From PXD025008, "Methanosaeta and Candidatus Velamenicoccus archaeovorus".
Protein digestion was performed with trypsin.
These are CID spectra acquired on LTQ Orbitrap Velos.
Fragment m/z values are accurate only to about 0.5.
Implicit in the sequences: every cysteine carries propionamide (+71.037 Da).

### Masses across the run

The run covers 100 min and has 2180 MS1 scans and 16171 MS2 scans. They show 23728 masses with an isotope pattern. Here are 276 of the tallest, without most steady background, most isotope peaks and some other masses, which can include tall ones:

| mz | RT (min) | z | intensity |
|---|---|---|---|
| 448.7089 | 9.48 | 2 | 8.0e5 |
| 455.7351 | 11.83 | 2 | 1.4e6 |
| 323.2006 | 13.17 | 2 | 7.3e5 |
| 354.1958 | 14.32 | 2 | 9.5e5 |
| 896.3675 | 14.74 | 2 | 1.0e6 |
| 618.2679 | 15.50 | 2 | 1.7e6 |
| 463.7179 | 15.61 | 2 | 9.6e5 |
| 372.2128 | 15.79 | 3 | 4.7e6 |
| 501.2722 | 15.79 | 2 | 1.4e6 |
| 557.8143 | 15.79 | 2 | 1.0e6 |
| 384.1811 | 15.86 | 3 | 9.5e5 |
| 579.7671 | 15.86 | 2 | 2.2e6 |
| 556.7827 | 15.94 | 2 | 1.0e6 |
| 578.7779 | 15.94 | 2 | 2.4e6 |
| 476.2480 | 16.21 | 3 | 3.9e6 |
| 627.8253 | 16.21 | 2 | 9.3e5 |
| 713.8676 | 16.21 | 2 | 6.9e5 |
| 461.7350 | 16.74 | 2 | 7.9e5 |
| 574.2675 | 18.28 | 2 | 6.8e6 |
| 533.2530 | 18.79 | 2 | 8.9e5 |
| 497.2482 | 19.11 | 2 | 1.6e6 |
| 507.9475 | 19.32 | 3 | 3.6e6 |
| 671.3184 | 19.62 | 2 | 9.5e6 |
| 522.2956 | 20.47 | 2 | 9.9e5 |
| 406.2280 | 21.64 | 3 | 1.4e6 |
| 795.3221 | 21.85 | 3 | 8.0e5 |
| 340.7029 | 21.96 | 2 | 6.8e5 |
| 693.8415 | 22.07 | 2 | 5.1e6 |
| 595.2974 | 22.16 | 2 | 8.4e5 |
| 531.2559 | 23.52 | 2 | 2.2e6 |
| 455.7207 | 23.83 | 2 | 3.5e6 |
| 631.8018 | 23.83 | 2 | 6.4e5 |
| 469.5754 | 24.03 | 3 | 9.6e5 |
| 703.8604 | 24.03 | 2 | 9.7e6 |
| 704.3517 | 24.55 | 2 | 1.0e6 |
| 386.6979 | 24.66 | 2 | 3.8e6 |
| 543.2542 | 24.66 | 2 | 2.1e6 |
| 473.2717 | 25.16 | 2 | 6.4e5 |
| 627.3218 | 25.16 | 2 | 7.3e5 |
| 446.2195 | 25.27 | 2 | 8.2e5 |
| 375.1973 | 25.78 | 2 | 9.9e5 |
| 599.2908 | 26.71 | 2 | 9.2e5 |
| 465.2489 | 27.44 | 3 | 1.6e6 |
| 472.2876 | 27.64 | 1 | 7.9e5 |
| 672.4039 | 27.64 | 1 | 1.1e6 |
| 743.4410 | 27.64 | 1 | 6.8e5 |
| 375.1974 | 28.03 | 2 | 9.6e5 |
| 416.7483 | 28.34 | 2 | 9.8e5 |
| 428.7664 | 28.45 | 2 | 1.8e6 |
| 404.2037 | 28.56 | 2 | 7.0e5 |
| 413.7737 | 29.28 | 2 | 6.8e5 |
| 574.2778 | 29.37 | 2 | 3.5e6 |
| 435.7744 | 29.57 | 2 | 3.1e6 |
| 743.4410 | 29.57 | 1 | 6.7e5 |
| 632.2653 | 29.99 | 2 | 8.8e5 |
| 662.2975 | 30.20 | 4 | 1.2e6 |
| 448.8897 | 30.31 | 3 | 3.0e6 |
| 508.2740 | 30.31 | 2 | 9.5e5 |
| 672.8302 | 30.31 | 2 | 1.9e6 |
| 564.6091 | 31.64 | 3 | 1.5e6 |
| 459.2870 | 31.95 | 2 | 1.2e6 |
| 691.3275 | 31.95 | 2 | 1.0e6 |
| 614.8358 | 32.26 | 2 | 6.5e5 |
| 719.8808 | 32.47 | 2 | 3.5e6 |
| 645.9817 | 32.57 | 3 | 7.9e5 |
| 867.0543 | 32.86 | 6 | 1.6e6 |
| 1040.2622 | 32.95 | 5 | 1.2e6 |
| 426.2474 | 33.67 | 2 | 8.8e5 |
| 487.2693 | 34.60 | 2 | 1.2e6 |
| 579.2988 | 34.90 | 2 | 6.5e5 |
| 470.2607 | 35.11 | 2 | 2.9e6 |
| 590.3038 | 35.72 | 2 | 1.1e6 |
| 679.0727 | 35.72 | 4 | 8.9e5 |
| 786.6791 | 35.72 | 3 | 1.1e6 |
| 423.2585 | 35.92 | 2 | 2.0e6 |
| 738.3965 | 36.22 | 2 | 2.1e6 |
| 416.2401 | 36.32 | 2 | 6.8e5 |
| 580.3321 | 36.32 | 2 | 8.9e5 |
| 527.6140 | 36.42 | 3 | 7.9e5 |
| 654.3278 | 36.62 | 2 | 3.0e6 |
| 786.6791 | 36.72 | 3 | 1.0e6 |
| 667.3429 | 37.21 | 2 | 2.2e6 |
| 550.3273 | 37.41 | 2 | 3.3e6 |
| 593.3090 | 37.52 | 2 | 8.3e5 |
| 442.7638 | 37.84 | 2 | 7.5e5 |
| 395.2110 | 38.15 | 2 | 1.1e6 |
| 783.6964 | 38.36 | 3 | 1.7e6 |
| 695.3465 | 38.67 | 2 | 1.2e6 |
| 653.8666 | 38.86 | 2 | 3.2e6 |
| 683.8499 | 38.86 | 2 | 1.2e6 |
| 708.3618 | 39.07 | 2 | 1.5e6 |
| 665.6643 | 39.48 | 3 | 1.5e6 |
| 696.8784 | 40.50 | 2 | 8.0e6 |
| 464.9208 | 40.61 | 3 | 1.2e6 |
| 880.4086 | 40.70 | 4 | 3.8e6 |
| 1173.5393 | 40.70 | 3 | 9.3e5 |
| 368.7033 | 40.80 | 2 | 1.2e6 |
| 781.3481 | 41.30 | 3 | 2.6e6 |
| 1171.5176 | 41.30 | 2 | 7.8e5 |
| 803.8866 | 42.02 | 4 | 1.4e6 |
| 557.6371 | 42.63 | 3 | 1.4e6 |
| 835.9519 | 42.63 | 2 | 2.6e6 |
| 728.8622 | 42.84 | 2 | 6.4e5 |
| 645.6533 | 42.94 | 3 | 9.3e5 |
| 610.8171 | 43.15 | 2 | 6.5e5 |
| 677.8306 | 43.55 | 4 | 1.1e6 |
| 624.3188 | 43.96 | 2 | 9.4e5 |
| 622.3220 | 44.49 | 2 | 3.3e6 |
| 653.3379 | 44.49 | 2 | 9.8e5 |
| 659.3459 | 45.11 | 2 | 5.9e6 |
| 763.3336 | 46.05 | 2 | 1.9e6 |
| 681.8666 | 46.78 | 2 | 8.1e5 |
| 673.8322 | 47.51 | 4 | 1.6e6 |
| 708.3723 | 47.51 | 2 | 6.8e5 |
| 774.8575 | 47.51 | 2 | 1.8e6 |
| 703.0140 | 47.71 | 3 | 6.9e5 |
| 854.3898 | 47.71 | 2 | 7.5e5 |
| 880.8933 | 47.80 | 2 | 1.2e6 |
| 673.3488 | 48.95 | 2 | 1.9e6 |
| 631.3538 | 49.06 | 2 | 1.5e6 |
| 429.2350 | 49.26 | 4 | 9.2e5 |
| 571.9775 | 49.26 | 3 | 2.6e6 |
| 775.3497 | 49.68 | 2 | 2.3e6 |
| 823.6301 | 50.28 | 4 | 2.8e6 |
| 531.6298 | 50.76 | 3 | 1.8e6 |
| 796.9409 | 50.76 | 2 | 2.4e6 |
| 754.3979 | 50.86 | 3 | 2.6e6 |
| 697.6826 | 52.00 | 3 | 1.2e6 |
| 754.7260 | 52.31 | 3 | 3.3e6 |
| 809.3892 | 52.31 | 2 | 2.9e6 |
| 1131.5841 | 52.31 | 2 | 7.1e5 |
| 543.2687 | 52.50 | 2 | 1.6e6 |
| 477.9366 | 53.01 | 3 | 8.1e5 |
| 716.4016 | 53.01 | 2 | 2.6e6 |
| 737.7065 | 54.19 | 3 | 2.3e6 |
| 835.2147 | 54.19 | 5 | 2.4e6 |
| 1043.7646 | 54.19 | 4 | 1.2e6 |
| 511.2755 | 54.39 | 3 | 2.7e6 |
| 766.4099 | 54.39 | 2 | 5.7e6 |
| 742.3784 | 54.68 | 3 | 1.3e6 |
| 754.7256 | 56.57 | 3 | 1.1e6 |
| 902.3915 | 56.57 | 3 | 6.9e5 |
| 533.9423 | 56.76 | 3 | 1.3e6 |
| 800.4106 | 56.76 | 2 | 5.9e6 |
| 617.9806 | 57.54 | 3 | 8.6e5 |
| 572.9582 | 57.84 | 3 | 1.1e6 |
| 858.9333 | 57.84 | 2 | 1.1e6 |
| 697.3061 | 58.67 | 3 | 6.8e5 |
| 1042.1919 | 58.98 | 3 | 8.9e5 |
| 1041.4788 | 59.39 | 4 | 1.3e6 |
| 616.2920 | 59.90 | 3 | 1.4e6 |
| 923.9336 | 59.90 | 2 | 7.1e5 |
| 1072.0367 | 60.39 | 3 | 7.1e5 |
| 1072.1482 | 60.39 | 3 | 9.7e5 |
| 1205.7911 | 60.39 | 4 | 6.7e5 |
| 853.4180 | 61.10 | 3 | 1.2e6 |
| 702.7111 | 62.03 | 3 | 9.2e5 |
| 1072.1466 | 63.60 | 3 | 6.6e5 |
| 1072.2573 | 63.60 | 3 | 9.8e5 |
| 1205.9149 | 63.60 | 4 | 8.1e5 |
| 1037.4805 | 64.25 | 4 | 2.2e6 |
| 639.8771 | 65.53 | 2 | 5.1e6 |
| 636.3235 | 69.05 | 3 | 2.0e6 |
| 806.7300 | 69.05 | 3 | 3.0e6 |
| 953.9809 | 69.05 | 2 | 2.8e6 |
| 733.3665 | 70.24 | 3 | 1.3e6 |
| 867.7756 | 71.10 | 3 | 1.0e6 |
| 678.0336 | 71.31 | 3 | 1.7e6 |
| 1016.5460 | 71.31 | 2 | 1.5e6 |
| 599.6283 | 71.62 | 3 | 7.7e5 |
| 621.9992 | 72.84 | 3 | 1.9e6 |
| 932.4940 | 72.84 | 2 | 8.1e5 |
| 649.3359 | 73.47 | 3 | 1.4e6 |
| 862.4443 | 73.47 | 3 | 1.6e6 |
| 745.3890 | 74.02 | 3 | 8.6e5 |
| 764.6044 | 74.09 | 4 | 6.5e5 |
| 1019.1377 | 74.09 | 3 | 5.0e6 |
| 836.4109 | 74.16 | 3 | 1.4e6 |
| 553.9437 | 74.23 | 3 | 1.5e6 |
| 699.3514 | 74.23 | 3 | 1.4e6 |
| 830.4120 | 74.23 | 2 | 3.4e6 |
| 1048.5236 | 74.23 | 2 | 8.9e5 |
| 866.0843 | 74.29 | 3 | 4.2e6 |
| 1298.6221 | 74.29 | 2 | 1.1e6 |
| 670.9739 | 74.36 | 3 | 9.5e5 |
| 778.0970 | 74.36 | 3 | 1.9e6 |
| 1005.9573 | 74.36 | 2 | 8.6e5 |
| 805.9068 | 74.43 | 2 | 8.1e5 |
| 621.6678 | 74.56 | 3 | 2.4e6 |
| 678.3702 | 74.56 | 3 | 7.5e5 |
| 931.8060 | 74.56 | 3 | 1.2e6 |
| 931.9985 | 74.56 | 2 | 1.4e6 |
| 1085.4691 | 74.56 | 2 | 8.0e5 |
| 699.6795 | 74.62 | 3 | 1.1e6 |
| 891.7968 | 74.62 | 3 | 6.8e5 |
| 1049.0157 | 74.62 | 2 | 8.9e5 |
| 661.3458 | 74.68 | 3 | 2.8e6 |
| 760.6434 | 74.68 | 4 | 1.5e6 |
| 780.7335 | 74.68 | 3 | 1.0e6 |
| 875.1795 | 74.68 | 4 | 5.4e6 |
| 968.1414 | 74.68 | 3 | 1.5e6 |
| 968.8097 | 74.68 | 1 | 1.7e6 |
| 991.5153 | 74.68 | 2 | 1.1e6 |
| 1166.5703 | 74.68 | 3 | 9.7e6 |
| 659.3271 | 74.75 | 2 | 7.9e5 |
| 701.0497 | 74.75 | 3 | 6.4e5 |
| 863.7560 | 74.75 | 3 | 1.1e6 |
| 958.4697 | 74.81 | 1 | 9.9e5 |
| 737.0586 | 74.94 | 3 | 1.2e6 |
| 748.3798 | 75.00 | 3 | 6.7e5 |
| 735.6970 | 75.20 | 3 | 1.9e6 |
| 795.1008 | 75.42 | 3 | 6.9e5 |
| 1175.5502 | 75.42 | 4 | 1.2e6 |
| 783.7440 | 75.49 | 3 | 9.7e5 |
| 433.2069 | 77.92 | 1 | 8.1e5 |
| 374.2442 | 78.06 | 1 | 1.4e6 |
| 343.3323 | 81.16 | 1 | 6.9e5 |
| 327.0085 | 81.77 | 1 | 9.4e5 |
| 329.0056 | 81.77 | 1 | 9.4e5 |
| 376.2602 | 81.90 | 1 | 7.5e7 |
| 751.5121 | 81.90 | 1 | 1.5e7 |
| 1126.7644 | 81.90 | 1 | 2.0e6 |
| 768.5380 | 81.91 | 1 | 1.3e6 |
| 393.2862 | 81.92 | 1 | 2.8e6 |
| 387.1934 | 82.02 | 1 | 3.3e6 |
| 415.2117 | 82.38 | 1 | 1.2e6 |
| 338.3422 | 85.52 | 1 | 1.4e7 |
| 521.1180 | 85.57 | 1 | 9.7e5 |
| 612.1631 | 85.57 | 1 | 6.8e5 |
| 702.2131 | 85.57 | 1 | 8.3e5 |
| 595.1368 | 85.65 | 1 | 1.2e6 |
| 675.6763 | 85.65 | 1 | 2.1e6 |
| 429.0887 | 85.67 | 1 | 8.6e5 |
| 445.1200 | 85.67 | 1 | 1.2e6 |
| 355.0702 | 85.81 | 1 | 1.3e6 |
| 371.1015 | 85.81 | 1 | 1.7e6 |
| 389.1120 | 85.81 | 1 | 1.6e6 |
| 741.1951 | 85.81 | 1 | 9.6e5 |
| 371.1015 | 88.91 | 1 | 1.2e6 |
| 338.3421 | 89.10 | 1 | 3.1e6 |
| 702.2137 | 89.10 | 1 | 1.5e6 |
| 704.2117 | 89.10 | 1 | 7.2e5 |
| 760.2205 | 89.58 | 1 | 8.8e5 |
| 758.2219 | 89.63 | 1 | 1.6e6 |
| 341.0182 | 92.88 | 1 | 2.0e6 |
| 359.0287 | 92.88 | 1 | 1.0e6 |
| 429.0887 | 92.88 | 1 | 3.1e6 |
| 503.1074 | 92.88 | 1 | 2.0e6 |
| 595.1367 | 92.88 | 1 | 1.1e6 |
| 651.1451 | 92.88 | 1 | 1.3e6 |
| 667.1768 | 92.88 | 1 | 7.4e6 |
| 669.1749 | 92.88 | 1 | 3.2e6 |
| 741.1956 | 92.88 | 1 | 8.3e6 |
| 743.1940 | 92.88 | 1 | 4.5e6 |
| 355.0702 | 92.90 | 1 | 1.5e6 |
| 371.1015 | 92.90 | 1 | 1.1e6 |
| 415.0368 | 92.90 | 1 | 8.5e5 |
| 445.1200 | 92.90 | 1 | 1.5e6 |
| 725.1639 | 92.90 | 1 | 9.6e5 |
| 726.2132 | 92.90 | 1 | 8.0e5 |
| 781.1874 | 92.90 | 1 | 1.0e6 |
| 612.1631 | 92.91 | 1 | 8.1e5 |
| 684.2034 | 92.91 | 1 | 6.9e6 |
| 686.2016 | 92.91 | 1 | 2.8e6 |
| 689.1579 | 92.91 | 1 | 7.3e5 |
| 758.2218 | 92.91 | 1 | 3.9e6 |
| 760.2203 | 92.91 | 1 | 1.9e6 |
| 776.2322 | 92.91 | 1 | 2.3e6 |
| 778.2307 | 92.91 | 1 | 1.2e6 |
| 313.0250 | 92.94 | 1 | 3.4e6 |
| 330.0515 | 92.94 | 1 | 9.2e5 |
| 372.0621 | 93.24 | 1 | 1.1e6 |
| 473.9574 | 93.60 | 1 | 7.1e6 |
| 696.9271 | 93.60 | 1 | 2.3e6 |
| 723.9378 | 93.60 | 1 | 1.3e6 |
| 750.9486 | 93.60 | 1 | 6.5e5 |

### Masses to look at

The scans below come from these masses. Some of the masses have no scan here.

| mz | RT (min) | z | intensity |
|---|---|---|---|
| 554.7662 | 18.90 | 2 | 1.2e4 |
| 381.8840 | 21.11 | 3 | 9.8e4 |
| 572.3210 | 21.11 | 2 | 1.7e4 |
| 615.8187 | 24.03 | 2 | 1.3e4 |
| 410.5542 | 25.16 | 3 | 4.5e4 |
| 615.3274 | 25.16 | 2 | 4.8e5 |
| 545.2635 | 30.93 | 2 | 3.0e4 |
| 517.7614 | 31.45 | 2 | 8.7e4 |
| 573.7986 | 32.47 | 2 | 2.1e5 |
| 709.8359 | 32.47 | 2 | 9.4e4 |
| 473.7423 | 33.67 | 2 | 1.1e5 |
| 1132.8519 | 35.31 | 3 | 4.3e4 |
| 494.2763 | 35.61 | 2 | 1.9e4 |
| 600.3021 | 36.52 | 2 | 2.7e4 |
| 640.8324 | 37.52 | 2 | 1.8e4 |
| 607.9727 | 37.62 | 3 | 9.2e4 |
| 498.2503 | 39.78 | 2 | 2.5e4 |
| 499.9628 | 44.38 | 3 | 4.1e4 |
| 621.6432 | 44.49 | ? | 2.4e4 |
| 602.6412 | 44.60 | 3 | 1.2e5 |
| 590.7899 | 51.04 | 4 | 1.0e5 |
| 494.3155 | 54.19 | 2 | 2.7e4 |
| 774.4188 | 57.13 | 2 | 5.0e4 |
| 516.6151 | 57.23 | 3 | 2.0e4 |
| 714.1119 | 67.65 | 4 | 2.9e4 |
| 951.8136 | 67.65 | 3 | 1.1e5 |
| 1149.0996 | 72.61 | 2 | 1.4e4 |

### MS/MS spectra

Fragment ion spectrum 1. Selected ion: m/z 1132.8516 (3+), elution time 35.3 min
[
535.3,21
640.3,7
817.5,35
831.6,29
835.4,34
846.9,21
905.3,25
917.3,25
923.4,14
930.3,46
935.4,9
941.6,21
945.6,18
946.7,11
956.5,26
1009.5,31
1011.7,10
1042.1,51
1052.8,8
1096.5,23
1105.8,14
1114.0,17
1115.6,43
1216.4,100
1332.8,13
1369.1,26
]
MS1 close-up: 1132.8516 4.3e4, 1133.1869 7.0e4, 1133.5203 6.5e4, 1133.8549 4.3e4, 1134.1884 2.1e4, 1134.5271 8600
ID: no reliable match

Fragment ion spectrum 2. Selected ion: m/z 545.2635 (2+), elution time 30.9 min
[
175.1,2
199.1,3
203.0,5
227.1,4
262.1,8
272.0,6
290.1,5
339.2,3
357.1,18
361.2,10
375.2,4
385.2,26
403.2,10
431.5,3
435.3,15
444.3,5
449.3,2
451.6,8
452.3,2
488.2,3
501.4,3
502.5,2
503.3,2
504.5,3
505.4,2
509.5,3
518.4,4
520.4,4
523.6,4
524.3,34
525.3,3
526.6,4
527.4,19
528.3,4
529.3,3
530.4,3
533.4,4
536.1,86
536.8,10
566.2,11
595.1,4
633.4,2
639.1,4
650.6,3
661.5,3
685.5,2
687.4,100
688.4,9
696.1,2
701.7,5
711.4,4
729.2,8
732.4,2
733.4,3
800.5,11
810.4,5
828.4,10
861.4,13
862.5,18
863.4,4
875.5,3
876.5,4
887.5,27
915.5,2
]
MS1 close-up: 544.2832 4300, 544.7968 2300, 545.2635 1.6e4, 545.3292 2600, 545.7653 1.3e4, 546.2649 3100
ID: SDSIYYVSR (confident)
Peaks accounted for: 203.0 b(2), 262.1 y(2) or a(3), 272.0 b(3)-H2O, 290.1 b(3), 361.2 y(3), 375.2 a(4), 385.2 b(4)-H2O, 403.2 b(4), 435.3 y(7)-H2O++, 444.3 y(7)++, 524.3 y(4), 525.3 y(4) isotope, 536.1 precursor-H2O++, 566.2 b(5), 687.4 y(5), 688.4 y(5) isotope, 729.2 b(6), 800.5 y(6), 810.4 b(7)-H2O, 828.4 b(7), 887.5 y(7), 915.5 b(8)

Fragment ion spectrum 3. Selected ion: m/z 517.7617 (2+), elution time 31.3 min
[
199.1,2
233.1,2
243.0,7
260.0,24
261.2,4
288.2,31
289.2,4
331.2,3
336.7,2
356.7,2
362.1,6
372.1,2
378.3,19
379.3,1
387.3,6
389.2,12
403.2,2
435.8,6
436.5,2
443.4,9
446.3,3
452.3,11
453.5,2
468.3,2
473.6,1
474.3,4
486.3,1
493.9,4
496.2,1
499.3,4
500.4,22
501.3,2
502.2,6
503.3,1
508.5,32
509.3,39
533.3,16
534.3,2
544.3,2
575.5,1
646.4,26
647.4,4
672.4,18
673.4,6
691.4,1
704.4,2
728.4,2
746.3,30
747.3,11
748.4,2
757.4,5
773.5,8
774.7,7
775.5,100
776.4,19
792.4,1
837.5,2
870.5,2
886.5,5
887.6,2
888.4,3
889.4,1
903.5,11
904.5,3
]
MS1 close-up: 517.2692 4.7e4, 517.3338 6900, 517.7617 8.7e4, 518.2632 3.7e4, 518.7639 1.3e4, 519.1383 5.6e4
ID: MQQ[Deamidated]ISDAIK (likely); alternatively MQ[Deamidated]QISDAIK (unlikely)
Positional isomers that this scan does not fully resolve.
Peaks accounted for (top candidate): 243.0 b(2)-NH3, 260.0 b(2), 331.2 y(3), 389.2 b(3), 443.4 y(8)-H2O++, 446.3 y(4), 452.3 y(8)++, 474.3 a(4), 502.2 b(4), 503.3 b(4) isotope, 508.5 precursor-H2O++, 533.3 y(5), 534.3 y(5) isotope, 646.4 y(6), 647.4 y(6) isotope, 704.4 b(6), 775.5 y(7), 776.4 y(7) isotope, 886.5 y(8)-NH3, 887.6 y(8)-NH3 isotope, 888.4 b(8), 889.4 b(8) isotope, 903.5 y(8), 904.5 y(8) isotope

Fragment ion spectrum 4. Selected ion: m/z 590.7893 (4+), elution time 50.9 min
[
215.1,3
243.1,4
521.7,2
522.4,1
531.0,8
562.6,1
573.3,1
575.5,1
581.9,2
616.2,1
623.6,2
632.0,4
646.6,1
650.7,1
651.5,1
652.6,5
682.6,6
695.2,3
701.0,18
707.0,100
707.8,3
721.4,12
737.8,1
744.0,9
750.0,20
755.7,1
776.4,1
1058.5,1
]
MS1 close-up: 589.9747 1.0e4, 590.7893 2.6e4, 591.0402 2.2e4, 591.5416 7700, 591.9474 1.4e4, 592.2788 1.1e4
ID: IEYSKDNFTSDFHTIATGVSK (confident)
Peaks accounted for: 215.1 a(2), 243.1 b(2), 521.7 y(10)-H2O++, 531.0 y(10)++, 632.0 y(12)++, 652.6 y(18)+++, 682.6 y(13)++, 701.0 y(19)-H2O+++ or y(19)-NH3+++, 707.0 y(19)+++, 744.0 y(20)-H2O+++, 750.0 y(20)+++

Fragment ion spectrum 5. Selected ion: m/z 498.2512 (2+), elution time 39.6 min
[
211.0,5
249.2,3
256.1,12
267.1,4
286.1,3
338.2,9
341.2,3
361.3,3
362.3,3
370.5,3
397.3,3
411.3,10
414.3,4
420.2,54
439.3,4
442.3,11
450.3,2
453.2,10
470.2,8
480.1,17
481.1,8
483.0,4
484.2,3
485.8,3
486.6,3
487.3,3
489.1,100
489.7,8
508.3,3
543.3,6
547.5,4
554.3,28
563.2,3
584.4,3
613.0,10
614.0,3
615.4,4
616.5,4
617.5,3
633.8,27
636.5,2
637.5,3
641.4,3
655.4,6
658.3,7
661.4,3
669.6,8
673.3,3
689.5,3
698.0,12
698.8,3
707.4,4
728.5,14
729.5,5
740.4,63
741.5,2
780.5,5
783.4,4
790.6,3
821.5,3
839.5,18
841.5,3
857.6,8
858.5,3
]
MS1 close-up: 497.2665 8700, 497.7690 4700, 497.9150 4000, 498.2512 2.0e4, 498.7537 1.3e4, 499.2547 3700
ID: GVVWTDYR (confident)
Peaks accounted for: 256.1 b(3), 338.2 y(2), 411.3 y(6)-H2O++, 414.3 a(4), 420.2 y(6)++, 442.3 b(4), 453.2 y(3), 489.1 precursor-H2O++, 543.3 b(5), 554.3 y(4), 658.3 b(6), 740.4 y(5), 741.5 y(5) isotope, 839.5 y(6)

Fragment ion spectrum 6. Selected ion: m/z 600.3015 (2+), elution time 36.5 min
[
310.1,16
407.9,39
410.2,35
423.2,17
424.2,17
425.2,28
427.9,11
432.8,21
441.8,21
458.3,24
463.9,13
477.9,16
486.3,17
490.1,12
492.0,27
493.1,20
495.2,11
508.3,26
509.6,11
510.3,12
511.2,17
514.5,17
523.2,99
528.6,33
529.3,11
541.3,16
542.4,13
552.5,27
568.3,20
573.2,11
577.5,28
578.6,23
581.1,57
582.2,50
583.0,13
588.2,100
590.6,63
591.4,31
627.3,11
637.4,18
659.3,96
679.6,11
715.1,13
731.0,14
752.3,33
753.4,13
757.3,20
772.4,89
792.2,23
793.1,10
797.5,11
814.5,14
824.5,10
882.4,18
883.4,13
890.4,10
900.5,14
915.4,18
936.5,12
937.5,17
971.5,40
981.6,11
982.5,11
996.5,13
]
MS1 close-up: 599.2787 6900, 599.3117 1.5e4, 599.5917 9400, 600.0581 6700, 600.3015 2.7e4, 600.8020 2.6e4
ID: EVAQLAYDYK (confident)
Peaks accounted for: 310.1 y(2), 410.2 b(4)-H2O, 425.2 y(3), 486.3 y(8)++, 523.2 b(5)-H2O, 541.3 b(5), 588.2 y(4), 591.4 precursor-H2O++, 659.3 y(5), 772.4 y(6), 882.4 y(7)-H2O, 890.4 b(8), 900.5 y(7), 971.5 y(8)

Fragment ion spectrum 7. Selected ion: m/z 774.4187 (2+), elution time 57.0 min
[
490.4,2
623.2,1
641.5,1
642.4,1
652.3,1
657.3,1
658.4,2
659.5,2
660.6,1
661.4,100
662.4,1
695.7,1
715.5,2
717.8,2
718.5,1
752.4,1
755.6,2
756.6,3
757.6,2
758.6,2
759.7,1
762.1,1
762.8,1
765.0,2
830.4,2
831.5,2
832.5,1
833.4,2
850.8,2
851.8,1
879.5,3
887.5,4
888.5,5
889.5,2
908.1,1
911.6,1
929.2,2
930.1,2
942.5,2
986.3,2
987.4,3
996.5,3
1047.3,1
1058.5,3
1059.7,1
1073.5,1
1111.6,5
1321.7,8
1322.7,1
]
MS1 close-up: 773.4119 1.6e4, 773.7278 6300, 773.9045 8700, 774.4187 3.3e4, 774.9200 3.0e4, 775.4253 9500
ID: ILPIDYDEVTITR (confident)
Peaks accounted for: 661.4 y(11)++, 996.5 y(8), 1058.5 b(9), 1059.7 b(9) isotope, 1111.6 y(9), 1321.7 y(11), 1322.7 y(11) isotope

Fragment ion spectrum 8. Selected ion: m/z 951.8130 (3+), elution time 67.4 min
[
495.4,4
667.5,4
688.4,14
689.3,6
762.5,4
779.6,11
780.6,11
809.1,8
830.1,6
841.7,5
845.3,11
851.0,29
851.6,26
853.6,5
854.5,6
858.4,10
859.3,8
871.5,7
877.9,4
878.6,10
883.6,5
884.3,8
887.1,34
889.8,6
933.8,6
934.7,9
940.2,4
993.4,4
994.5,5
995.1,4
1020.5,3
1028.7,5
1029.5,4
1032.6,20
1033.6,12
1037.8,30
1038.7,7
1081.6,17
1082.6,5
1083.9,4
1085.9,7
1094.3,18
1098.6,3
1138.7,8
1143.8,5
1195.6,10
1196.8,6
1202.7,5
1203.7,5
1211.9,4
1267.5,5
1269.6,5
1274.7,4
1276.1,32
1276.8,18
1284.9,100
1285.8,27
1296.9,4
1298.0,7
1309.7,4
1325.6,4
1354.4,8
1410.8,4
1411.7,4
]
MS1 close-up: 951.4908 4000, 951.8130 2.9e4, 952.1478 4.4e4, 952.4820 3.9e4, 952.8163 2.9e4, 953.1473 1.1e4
ID: SVVPGQVISTLGGTFTNNETYDQQGLK (confident)
Peaks accounted for: 667.5 b(7), 688.4 y(6), 689.3 y(6) isotope, 762.5 b(8)-H2O, 779.6 y(13)++, 780.6 b(8), 851.6 y(7), 858.4 y(15)++, 887.1 y(16)++ or b(18)++, 1037.8 y(19)++, 1081.6 y(9) or b(11), 1094.3 y(20)++, 1138.7 b(12), 1143.8 y(21)++, 1195.6 y(10) or b(13), 1276.1 y(24)-H2O++ or y(24)-NH3++, 1284.9 y(24)++, 1296.9 b(14), 1309.7 y(11), 1354.4 b(26)++, 1410.8 y(12), 1411.7 y(12) isotope

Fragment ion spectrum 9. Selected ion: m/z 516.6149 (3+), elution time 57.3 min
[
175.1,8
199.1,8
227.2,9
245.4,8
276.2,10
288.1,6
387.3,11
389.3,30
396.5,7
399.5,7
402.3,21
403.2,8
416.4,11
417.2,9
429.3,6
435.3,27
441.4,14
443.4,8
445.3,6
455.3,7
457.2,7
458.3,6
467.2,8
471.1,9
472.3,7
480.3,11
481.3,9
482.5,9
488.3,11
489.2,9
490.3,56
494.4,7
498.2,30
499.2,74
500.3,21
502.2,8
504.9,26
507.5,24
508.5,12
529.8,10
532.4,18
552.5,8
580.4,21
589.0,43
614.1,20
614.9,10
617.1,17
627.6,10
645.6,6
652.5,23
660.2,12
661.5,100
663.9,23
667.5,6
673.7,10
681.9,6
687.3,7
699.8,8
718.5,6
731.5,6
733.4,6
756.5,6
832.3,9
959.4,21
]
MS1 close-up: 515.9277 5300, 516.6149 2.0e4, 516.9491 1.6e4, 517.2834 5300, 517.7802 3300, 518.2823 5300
ID: ILPIDYDEVTITR (confident)
Peaks accounted for: 175.1 y(1), 199.1 a(2), 227.2 b(2), 276.2 y(2), 389.3 y(3), 480.3 b(8)++, 490.3 y(4), 499.2 y(8)++, 529.8 b(9)++, 552.5 b(5), 580.4 b(10)++, 589.0 y(5), 652.5 y(11)-H2O++, 661.5 y(11)++, 959.4 b(8)

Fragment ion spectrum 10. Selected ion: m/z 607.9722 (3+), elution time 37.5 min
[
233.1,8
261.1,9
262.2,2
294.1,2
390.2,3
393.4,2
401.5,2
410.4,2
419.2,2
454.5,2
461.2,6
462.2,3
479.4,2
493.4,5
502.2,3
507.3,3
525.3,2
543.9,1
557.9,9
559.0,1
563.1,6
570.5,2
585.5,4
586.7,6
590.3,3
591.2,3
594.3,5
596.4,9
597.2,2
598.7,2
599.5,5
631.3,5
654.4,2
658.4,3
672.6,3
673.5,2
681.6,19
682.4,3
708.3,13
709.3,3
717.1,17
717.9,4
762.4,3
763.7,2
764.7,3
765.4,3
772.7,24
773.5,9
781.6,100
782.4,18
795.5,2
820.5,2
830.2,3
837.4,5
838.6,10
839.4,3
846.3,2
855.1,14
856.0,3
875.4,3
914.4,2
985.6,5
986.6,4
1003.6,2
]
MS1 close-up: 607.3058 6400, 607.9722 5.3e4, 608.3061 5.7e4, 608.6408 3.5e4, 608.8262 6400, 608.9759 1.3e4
ID: IFEAPKDLAENSNVM[Oxidation]K (confident)
Peaks accounted for: 233.1 a(2), 261.1 b(2), 390.2 b(3), 461.2 b(4), 493.4 b(9)++, 507.3 y(4), 557.9 b(10)++, 594.3 y(5), 681.6 y(12)++, 708.3 y(6), 709.3 y(6) isotope, 717.1 y(13)++, 772.7 y(14)-H2O++ or y(14)-NH3++, 781.6 y(14)++, 837.4 y(7), 838.6 b(15)++, 855.1 y(15)++, 985.6 b(9), 986.6 b(9) isotope

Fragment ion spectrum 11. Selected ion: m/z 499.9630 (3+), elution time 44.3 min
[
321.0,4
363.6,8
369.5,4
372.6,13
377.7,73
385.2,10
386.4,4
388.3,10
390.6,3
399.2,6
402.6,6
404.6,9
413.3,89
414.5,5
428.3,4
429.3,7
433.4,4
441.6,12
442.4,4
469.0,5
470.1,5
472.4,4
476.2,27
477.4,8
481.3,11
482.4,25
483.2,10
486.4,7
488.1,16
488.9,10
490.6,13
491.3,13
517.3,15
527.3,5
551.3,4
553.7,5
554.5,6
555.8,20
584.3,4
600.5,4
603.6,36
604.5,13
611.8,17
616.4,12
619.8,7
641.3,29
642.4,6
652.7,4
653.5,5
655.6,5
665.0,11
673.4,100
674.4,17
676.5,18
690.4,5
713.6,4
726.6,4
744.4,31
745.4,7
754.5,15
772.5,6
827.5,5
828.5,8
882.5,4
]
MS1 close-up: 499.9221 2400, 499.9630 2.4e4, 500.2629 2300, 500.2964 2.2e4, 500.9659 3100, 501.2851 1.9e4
ID: RTVAVNLAGVEGALK (confident)
Peaks accounted for: 372.6 y(8)++, 377.7 b(7)++, 388.3 y(4), 413.3 b(8)++, 428.3 b(4), 429.3 y(9)++, 482.4 b(10)-H2O++, 486.4 y(10)++, 491.3 b(10)++, 517.3 y(5), 527.3 b(5), 555.8 b(11)++, 584.3 b(12)++, 616.4 y(6), 619.8 b(13)++, 641.3 b(6), 642.4 b(6) isotope, 673.4 y(7), 674.4 y(7) isotope, 676.5 b(14)++, 744.4 y(8), 745.4 y(8) isotope, 754.5 b(7), 882.5 b(9)

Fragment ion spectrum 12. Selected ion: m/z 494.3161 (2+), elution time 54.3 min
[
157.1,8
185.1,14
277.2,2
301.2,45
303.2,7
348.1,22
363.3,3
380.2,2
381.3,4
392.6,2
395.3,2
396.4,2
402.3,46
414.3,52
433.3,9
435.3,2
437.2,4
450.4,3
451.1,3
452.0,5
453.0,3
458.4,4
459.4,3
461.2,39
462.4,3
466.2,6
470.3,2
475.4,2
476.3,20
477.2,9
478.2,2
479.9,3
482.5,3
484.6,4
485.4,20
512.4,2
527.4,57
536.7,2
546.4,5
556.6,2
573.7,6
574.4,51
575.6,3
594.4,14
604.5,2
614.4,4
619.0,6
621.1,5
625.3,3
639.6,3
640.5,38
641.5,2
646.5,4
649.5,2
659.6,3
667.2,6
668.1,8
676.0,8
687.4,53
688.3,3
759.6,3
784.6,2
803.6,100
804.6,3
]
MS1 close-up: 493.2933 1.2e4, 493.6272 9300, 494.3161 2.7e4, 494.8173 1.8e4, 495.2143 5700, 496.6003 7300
ID: ALYLILPGK (confident)
Peaks accounted for: 157.1 a(2), 185.1 b(2), 301.2 y(3), 348.1 b(3), 402.3 y(7)++, 414.3 y(4), 433.3 a(4), 461.2 b(4), 462.4 b(4) isotope, 485.4 precursor-H2O++, 527.4 y(5), 546.4 a(5), 574.4 b(5), 575.6 b(5) isotope, 640.5 y(6), 641.5 y(6) isotope, 687.4 b(6), 688.3 b(6) isotope, 784.6 b(7), 803.6 y(7), 804.6 y(7) isotope

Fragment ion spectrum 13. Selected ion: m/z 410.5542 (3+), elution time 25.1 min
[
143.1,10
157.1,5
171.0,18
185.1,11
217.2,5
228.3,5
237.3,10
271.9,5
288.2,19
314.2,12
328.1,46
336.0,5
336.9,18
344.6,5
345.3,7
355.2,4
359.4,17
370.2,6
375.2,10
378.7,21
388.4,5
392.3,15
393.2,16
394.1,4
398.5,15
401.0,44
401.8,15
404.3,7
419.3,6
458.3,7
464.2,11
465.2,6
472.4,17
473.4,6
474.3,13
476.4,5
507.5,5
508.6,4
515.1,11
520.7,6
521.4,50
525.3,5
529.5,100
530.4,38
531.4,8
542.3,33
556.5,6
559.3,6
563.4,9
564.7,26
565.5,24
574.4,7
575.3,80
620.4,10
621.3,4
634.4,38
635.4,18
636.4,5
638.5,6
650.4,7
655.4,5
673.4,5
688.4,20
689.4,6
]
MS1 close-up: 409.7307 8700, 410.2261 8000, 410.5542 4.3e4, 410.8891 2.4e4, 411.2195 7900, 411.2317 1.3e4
ID: AVDANAITVNNK (confident)
Peaks accounted for: 143.1 a(2), 171.0 b(2), 288.2 y(5)++, 328.1 b(7)++, 375.2 y(3), 378.7 b(8)++, 474.3 y(4), 542.3 b(6) or b(11)++, 575.3 y(5), 655.4 b(7), 688.4 y(6), 689.4 y(6) isotope

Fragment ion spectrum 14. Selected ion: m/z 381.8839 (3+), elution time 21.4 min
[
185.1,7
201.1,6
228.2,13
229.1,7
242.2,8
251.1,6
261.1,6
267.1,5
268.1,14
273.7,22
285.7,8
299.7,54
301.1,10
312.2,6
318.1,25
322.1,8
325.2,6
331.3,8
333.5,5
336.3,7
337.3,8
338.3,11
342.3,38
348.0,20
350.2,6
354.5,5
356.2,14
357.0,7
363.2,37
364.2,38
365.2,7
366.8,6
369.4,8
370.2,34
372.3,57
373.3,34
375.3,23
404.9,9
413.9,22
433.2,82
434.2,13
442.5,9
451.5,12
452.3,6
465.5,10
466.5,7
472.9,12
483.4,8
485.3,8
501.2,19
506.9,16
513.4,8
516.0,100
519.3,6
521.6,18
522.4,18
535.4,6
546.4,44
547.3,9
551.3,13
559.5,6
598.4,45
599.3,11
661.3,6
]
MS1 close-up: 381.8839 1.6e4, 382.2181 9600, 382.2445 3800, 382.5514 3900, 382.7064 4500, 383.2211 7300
ID: IKQIDIDGNK (confident)
Peaks accounted for: 242.2 b(2), 261.1 y(2), 273.7 y(5)++, 299.7 b(5)++, 301.1 y(3)-NH3, 318.1 y(3), 331.3 y(6)++, 342.3 a(3), 356.2 b(6)++, 370.2 b(3), 404.9 b(7)-H2O++, 413.9 b(7)++, 433.2 y(4), 434.2 y(4) isotope, 442.5 b(8)++, 483.4 b(4), 516.0 y(9)++, 546.4 y(5), 547.3 y(5) isotope, 598.4 b(5), 599.3 b(5) isotope, 661.3 y(6)

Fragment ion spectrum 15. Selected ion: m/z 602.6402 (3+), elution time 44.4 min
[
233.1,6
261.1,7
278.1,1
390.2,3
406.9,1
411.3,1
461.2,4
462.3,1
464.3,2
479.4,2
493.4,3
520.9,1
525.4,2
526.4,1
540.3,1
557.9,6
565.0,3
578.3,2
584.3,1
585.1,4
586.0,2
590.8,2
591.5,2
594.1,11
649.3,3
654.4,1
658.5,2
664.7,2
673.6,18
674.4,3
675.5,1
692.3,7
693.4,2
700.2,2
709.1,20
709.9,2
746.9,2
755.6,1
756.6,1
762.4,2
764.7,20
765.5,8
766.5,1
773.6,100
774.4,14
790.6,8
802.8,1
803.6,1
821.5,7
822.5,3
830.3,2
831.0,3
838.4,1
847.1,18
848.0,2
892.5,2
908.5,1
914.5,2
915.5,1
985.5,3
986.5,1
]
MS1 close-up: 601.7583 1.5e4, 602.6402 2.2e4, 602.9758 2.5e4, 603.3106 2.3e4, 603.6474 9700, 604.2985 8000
Against scan 10, the neutral mass is about 16.00 Da lighter. Shared peaks include that scan's b(3), b(4), b(9), b(9)++ and b(10)++. Moved by the same mass, divided by the ion's charge: that scan's y(5) to 578.3, y(6) to 692.3, y(12)++ to 673.6, y(13)++ to 709.1, y(14)++ to 773.6.
ID: IFEAPKDLAENSNVMK (confident)
Peaks accounted for: 233.1 a(2), 390.2 b(3), 461.2 b(4), 462.3 b(4) isotope, 493.4 b(9)++, 557.9 b(10)++, 578.3 y(5), 649.3 b(12)-H2O++, 673.6 y(12)++, 692.3 y(6), 693.4 y(6) isotope, 709.1 y(13)++, 773.6 y(14)++, 847.1 y(15)++, 914.5 b(8), 915.5 b(8) isotope, 985.5 b(9), 986.5 b(9) isotope

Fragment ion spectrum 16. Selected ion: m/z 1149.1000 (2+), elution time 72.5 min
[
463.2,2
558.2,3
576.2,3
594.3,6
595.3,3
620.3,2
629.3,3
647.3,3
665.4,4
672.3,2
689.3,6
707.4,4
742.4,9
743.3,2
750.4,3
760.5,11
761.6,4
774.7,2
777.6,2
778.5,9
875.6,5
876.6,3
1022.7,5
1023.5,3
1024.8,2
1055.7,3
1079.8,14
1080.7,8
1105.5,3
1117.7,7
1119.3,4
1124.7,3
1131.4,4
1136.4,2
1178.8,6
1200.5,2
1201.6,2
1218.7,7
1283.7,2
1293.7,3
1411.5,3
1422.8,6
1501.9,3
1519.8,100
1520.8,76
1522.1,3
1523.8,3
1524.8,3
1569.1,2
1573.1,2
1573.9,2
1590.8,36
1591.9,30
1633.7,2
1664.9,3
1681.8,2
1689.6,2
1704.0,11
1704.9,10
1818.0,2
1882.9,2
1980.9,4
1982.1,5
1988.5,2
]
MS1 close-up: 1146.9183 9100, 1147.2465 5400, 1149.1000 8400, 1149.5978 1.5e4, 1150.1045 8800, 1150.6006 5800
ID: STYEIIAPEDVGFTGTSLVLGK (confident)
Peaks accounted for: 463.2 b(4)-H2O, 576.2 b(5)-H2O, 594.3 b(5), 689.3 b(6)-H2O, 707.4 b(6), 750.4 a(7), 760.5 b(7)-H2O or y(15)++, 774.7 y(8), 778.5 b(7), 1022.7 y(10), 1023.5 y(10) isotope, 1079.8 y(11), 1080.7 y(11) isotope, 1178.8 y(12), 1200.5 b(11)-H2O, 1218.7 b(11), 1293.7 y(13), 1501.9 y(15)-H2O, 1519.8 y(15), 1520.8 y(15) isotope, 1523.8 b(14), 1524.8 b(14) isotope, 1590.8 y(16), 1591.9 y(16) isotope, 1681.8 b(16), 1704.0 y(17), 1704.9 y(17) isotope, 1980.9 b(19), 1982.1 b(19) isotope

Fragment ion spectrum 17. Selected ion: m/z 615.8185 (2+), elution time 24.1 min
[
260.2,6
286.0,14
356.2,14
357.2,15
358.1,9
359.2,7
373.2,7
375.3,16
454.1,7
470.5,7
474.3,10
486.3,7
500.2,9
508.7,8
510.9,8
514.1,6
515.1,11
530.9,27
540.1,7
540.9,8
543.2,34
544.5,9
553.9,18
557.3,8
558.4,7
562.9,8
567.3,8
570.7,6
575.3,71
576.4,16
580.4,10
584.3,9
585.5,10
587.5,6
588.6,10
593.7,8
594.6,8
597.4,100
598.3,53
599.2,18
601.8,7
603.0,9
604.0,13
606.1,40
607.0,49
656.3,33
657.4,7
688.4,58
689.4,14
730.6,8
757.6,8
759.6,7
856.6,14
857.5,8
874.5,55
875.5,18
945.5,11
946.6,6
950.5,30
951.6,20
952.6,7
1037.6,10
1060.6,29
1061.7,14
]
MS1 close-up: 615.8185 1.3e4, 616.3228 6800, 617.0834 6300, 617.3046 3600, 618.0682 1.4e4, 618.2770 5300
Relative to scan 13, the neutral mass is about 0.98 Da heavier. Recurring here: that scan's y(3), y(4), y(5) and y(6).
ID: AVDAN[Deamidated]AITVNNK (confident)
Peaks accounted for: 357.2 b(4), 375.3 y(3), 454.1 b(5)-H2O, 474.3 y(4), 530.9 y(10)++, 543.2 b(6), 557.3 y(5)-H2O, 575.3 y(5), 576.4 y(5) isotope, 580.4 y(11)++, 607.0 precursor-H2O++, 656.3 b(7), 657.4 b(7) isotope, 688.4 y(6), 689.4 y(6) isotope, 759.6 y(7), 856.6 b(9), 857.5 b(9) isotope, 874.5 y(8), 875.5 y(8) isotope, 945.5 y(9), 946.6 y(9) isotope, 1060.6 y(10), 1061.7 y(10) isotope

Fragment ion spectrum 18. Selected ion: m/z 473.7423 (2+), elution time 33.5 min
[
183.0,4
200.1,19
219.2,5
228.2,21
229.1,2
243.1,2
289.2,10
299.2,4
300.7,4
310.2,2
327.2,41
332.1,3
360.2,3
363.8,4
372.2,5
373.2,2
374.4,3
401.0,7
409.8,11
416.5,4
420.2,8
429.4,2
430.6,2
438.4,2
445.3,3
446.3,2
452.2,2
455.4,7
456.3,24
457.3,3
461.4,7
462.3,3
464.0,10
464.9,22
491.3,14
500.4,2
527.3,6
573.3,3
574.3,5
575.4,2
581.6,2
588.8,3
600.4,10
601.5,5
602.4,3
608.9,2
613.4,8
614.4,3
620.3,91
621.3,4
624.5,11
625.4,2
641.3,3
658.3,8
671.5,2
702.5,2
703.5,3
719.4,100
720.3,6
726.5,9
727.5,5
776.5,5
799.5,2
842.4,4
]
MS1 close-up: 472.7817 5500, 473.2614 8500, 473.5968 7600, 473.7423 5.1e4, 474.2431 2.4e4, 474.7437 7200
ID: NLVEAMGGR (confident)
Peaks accounted for: 200.1 a(2), 228.2 b(2), 289.2 y(3), 299.2 a(3), 310.2 b(3)-NH3, 327.2 b(3), 360.2 y(7)++, 420.2 y(4), 456.3 b(4), 457.3 b(4) isotope, 464.9 precursor-H2O++, 491.3 y(5), 527.3 b(5), 620.3 y(6), 621.3 y(6) isotope, 641.3 b(6)-NH3, 658.3 b(6), 719.4 y(7), 720.3 y(7) isotope

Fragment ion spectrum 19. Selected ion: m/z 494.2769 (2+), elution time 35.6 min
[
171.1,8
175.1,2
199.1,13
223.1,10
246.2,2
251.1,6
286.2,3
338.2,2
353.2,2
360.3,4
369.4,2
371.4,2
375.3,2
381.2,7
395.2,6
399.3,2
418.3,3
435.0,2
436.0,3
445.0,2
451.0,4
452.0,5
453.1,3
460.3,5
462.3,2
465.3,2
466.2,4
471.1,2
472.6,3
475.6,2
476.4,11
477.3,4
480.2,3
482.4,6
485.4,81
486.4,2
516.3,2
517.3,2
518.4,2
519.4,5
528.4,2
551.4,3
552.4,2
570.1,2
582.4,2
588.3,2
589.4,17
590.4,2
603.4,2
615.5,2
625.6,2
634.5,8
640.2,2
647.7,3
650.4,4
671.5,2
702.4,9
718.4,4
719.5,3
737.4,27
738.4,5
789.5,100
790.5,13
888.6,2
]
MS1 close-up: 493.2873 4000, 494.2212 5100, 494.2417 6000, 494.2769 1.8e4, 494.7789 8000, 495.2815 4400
ID: VVSIEDVAR (confident)
Peaks accounted for: 171.1 a(2), 199.1 b(2), 246.2 y(2), 286.2 b(3), 395.2 y(7)++, 399.3 b(4), 460.3 y(4), 485.4 precursor-H2O++, 528.4 b(5), 589.4 y(5), 590.4 y(5) isotope, 702.4 y(6), 789.5 y(7), 790.5 y(7) isotope

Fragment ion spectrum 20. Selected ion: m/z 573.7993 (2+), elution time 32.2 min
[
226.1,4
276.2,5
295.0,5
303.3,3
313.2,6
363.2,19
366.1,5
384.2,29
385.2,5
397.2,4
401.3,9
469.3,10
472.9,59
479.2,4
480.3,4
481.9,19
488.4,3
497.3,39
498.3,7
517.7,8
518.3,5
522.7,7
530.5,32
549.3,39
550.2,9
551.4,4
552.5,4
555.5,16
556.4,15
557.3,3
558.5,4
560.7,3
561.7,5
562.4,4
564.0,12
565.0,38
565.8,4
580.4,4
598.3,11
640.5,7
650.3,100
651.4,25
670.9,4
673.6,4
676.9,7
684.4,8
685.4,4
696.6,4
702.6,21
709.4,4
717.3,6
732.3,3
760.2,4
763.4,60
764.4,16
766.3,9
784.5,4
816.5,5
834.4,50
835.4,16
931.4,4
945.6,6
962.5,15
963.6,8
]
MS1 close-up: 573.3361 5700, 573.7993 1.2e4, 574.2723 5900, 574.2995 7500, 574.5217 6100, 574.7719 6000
ID: SPQAITWSTR (confident)
Peaks accounted for: 276.2 y(2), 313.2 b(3), 363.2 y(3), 366.1 b(4)-H2O, 384.2 b(4), 385.2 b(4) isotope, 469.3 a(5), 479.2 b(5)-H2O, 481.9 y(8)++, 497.3 b(5), 498.3 b(5) isotope, 530.5 y(9)++, 549.3 y(4), 550.2 y(4) isotope, 565.0 precursor-H2O++, 580.4 b(6)-H2O, 598.3 b(6), 650.3 y(5), 651.4 y(5) isotope, 763.4 y(6), 764.4 y(6) isotope, 784.5 b(7), 816.5 y(7)-H2O, 834.4 y(7), 835.4 y(7) isotope, 962.5 y(8), 963.6 y(8) isotope

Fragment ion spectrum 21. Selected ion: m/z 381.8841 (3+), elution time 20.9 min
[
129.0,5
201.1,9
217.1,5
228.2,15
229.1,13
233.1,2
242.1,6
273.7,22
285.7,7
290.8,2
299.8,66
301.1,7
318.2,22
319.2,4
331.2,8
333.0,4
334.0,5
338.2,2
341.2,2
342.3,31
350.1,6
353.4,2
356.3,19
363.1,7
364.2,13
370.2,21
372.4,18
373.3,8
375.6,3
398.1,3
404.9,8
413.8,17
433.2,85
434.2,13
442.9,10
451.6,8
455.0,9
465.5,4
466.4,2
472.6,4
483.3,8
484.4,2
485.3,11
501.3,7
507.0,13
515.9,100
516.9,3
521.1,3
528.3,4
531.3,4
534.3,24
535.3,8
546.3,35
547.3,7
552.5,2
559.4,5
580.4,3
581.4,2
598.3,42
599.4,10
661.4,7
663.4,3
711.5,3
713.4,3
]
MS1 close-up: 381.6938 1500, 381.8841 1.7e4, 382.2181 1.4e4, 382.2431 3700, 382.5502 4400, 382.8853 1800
The same precursor as scan 14 and at about the same time. Recurring here: that scan's b(7)++, y(3), y(4), y(5), y(5)++, y(6), y(6)++ and y(9)++.
ID: IKQIDIDGNK (confident)
Peaks accounted for: 242.1 b(2), 273.7 y(5)++, 299.8 b(5)++, 318.2 y(3), 331.2 y(6)++, 342.3 a(3), 356.3 b(6)++, 370.2 b(3), 413.8 b(7)++, 433.2 y(4), 434.2 y(4) isotope, 483.3 b(4), 484.4 b(4) isotope, 507.0 y(9)-H2O++, 515.9 y(9)++, 546.3 y(5), 547.3 y(5) isotope, 598.3 b(5), 599.4 b(5) isotope, 661.4 y(6), 711.5 b(6)

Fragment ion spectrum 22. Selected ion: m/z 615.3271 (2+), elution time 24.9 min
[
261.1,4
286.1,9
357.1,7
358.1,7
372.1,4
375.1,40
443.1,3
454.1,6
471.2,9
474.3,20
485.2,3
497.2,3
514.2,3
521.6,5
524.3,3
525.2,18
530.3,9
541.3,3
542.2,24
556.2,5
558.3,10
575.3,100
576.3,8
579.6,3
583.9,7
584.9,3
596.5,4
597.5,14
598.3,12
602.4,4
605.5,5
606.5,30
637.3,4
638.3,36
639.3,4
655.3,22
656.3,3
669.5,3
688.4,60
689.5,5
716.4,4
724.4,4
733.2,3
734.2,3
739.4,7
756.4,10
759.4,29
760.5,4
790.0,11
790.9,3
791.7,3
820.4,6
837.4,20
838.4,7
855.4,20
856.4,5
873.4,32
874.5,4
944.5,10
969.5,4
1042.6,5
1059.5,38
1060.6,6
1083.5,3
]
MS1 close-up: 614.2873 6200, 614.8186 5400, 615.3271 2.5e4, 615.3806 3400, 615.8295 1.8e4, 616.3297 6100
The same neutral mass as scan 13, in a different charge state and at about the same time. The peaks in common include that scan's b(7), y(3), y(4), y(5) and y(6).
ID: AVDANAITVNNK (confident)
Peaks accounted for: 261.1 y(2), 286.1 b(3), 357.1 b(4), 375.1 y(3), 443.1 a(5), 454.1 b(5)-NH3, 471.2 b(5), 474.3 y(4), 524.3 b(6)-H2O, 525.2 b(6)-NH3, 530.3 y(10)++, 542.2 b(6), 558.3 y(5)-NH3, 575.3 y(5), 576.3 y(5) isotope, 606.5 precursor-H2O++, 637.3 b(7)-H2O, 638.3 b(7)-NH3, 639.3 b(7)-NH3 isotope, 655.3 b(7), 656.3 b(7) isotope, 688.4 y(6), 689.5 y(6) isotope, 739.4 b(8)-NH3, 756.4 b(8), 759.4 y(7), 760.5 y(7) isotope, 837.4 b(9)-H2O, 855.4 b(9), 873.4 y(8), 874.5 y(8) isotope, 944.5 y(9), 969.5 b(10), 1042.6 y(10)-NH3, 1059.5 y(10), 1060.6 y(10) isotope, 1083.5 b(11)

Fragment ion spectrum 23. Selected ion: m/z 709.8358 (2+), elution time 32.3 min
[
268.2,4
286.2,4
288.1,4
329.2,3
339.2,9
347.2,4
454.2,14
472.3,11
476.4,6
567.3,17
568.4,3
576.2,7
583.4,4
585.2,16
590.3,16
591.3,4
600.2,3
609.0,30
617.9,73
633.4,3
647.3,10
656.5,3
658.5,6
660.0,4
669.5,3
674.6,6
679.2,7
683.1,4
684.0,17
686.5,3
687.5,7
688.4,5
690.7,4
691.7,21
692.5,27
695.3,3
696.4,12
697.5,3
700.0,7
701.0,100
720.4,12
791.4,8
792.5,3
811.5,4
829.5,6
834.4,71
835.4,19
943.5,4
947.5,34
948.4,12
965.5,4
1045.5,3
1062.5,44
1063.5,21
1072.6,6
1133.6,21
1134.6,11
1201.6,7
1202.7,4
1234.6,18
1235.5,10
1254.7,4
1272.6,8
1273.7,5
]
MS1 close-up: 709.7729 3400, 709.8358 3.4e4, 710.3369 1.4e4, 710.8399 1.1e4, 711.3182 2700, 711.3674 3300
ID: ALTADLEDNEEAK (confident)
Peaks accounted for: 268.2 b(3)-H2O, 286.2 b(3), 339.2 b(4)-H2O, 347.2 y(3), 454.2 b(5)-H2O, 472.3 b(5), 476.4 y(4), 567.3 y(10)++ or b(6)-H2O, 585.2 b(6), 590.3 y(5), 591.3 y(5) isotope, 609.0 y(11)-H2O++, 617.9 y(11)++, 696.4 b(7)-H2O, 697.5 b(7)-H2O isotope, 701.0 precursor-H2O++, 811.5 b(8)-H2O, 829.5 b(8), 834.4 y(7), 835.4 y(7) isotope, 943.5 b(9), 947.5 y(8), 948.4 y(8) isotope, 1045.5 y(9)-NH3, 1062.5 y(9), 1063.5 y(9) isotope, 1072.6 b(10), 1133.6 y(10), 1134.6 y(10) isotope, 1201.6 b(11), 1202.7 b(11) isotope, 1234.6 y(11), 1235.5 y(11) isotope, 1254.7 b(12)-H2O, 1272.6 b(12), 1273.7 b(12) isotope

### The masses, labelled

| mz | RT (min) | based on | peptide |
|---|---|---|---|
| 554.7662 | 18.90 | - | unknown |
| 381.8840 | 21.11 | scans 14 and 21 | IKQIDIDGNK |
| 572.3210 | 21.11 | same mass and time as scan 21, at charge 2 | IKQIDIDGNK |
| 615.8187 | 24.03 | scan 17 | AVDAN[Deamidated]AITVNNK |
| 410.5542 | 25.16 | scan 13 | AVDANAITVNNK |
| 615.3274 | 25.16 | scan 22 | AVDANAITVNNK |
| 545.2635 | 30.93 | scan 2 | SDSIYYVSR |
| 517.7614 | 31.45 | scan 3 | MQQ[Deamidated]ISDAIK (site uncertain) |
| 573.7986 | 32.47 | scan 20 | SPQAITWSTR |
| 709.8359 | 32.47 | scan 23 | ALTADLEDNEEAK |
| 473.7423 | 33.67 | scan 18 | NLVEAMGGR |
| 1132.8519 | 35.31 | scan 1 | unknown |
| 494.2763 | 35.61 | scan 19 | VVSIEDVAR |
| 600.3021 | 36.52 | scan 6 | EVAQLAYDYK |
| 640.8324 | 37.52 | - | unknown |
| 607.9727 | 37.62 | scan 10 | IFEAPKDLAENSNVM[Oxidation]K |
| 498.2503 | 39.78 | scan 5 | GVVWTDYR |
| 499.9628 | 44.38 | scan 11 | RTVAVNLAGVEGALK |
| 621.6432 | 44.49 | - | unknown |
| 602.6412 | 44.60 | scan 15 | IFEAPKDLAENSNVMK |
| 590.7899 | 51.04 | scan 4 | IEYSKDNFTSDFHTIATGVSK |
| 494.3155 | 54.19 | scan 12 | ALYLILPGK |
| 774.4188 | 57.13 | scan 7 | ILPIDYDEVTITR |
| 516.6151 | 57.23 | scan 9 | ILPIDYDEVTITR |
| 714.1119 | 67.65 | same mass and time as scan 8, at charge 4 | SVVPGQVISTLGGTFTNNETYDQQGLK |
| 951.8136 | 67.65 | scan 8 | SVVPGQVISTLGGTFTNNETYDQQGLK |
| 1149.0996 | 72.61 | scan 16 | STYEIIAPEDVGFTGTSLVLGK |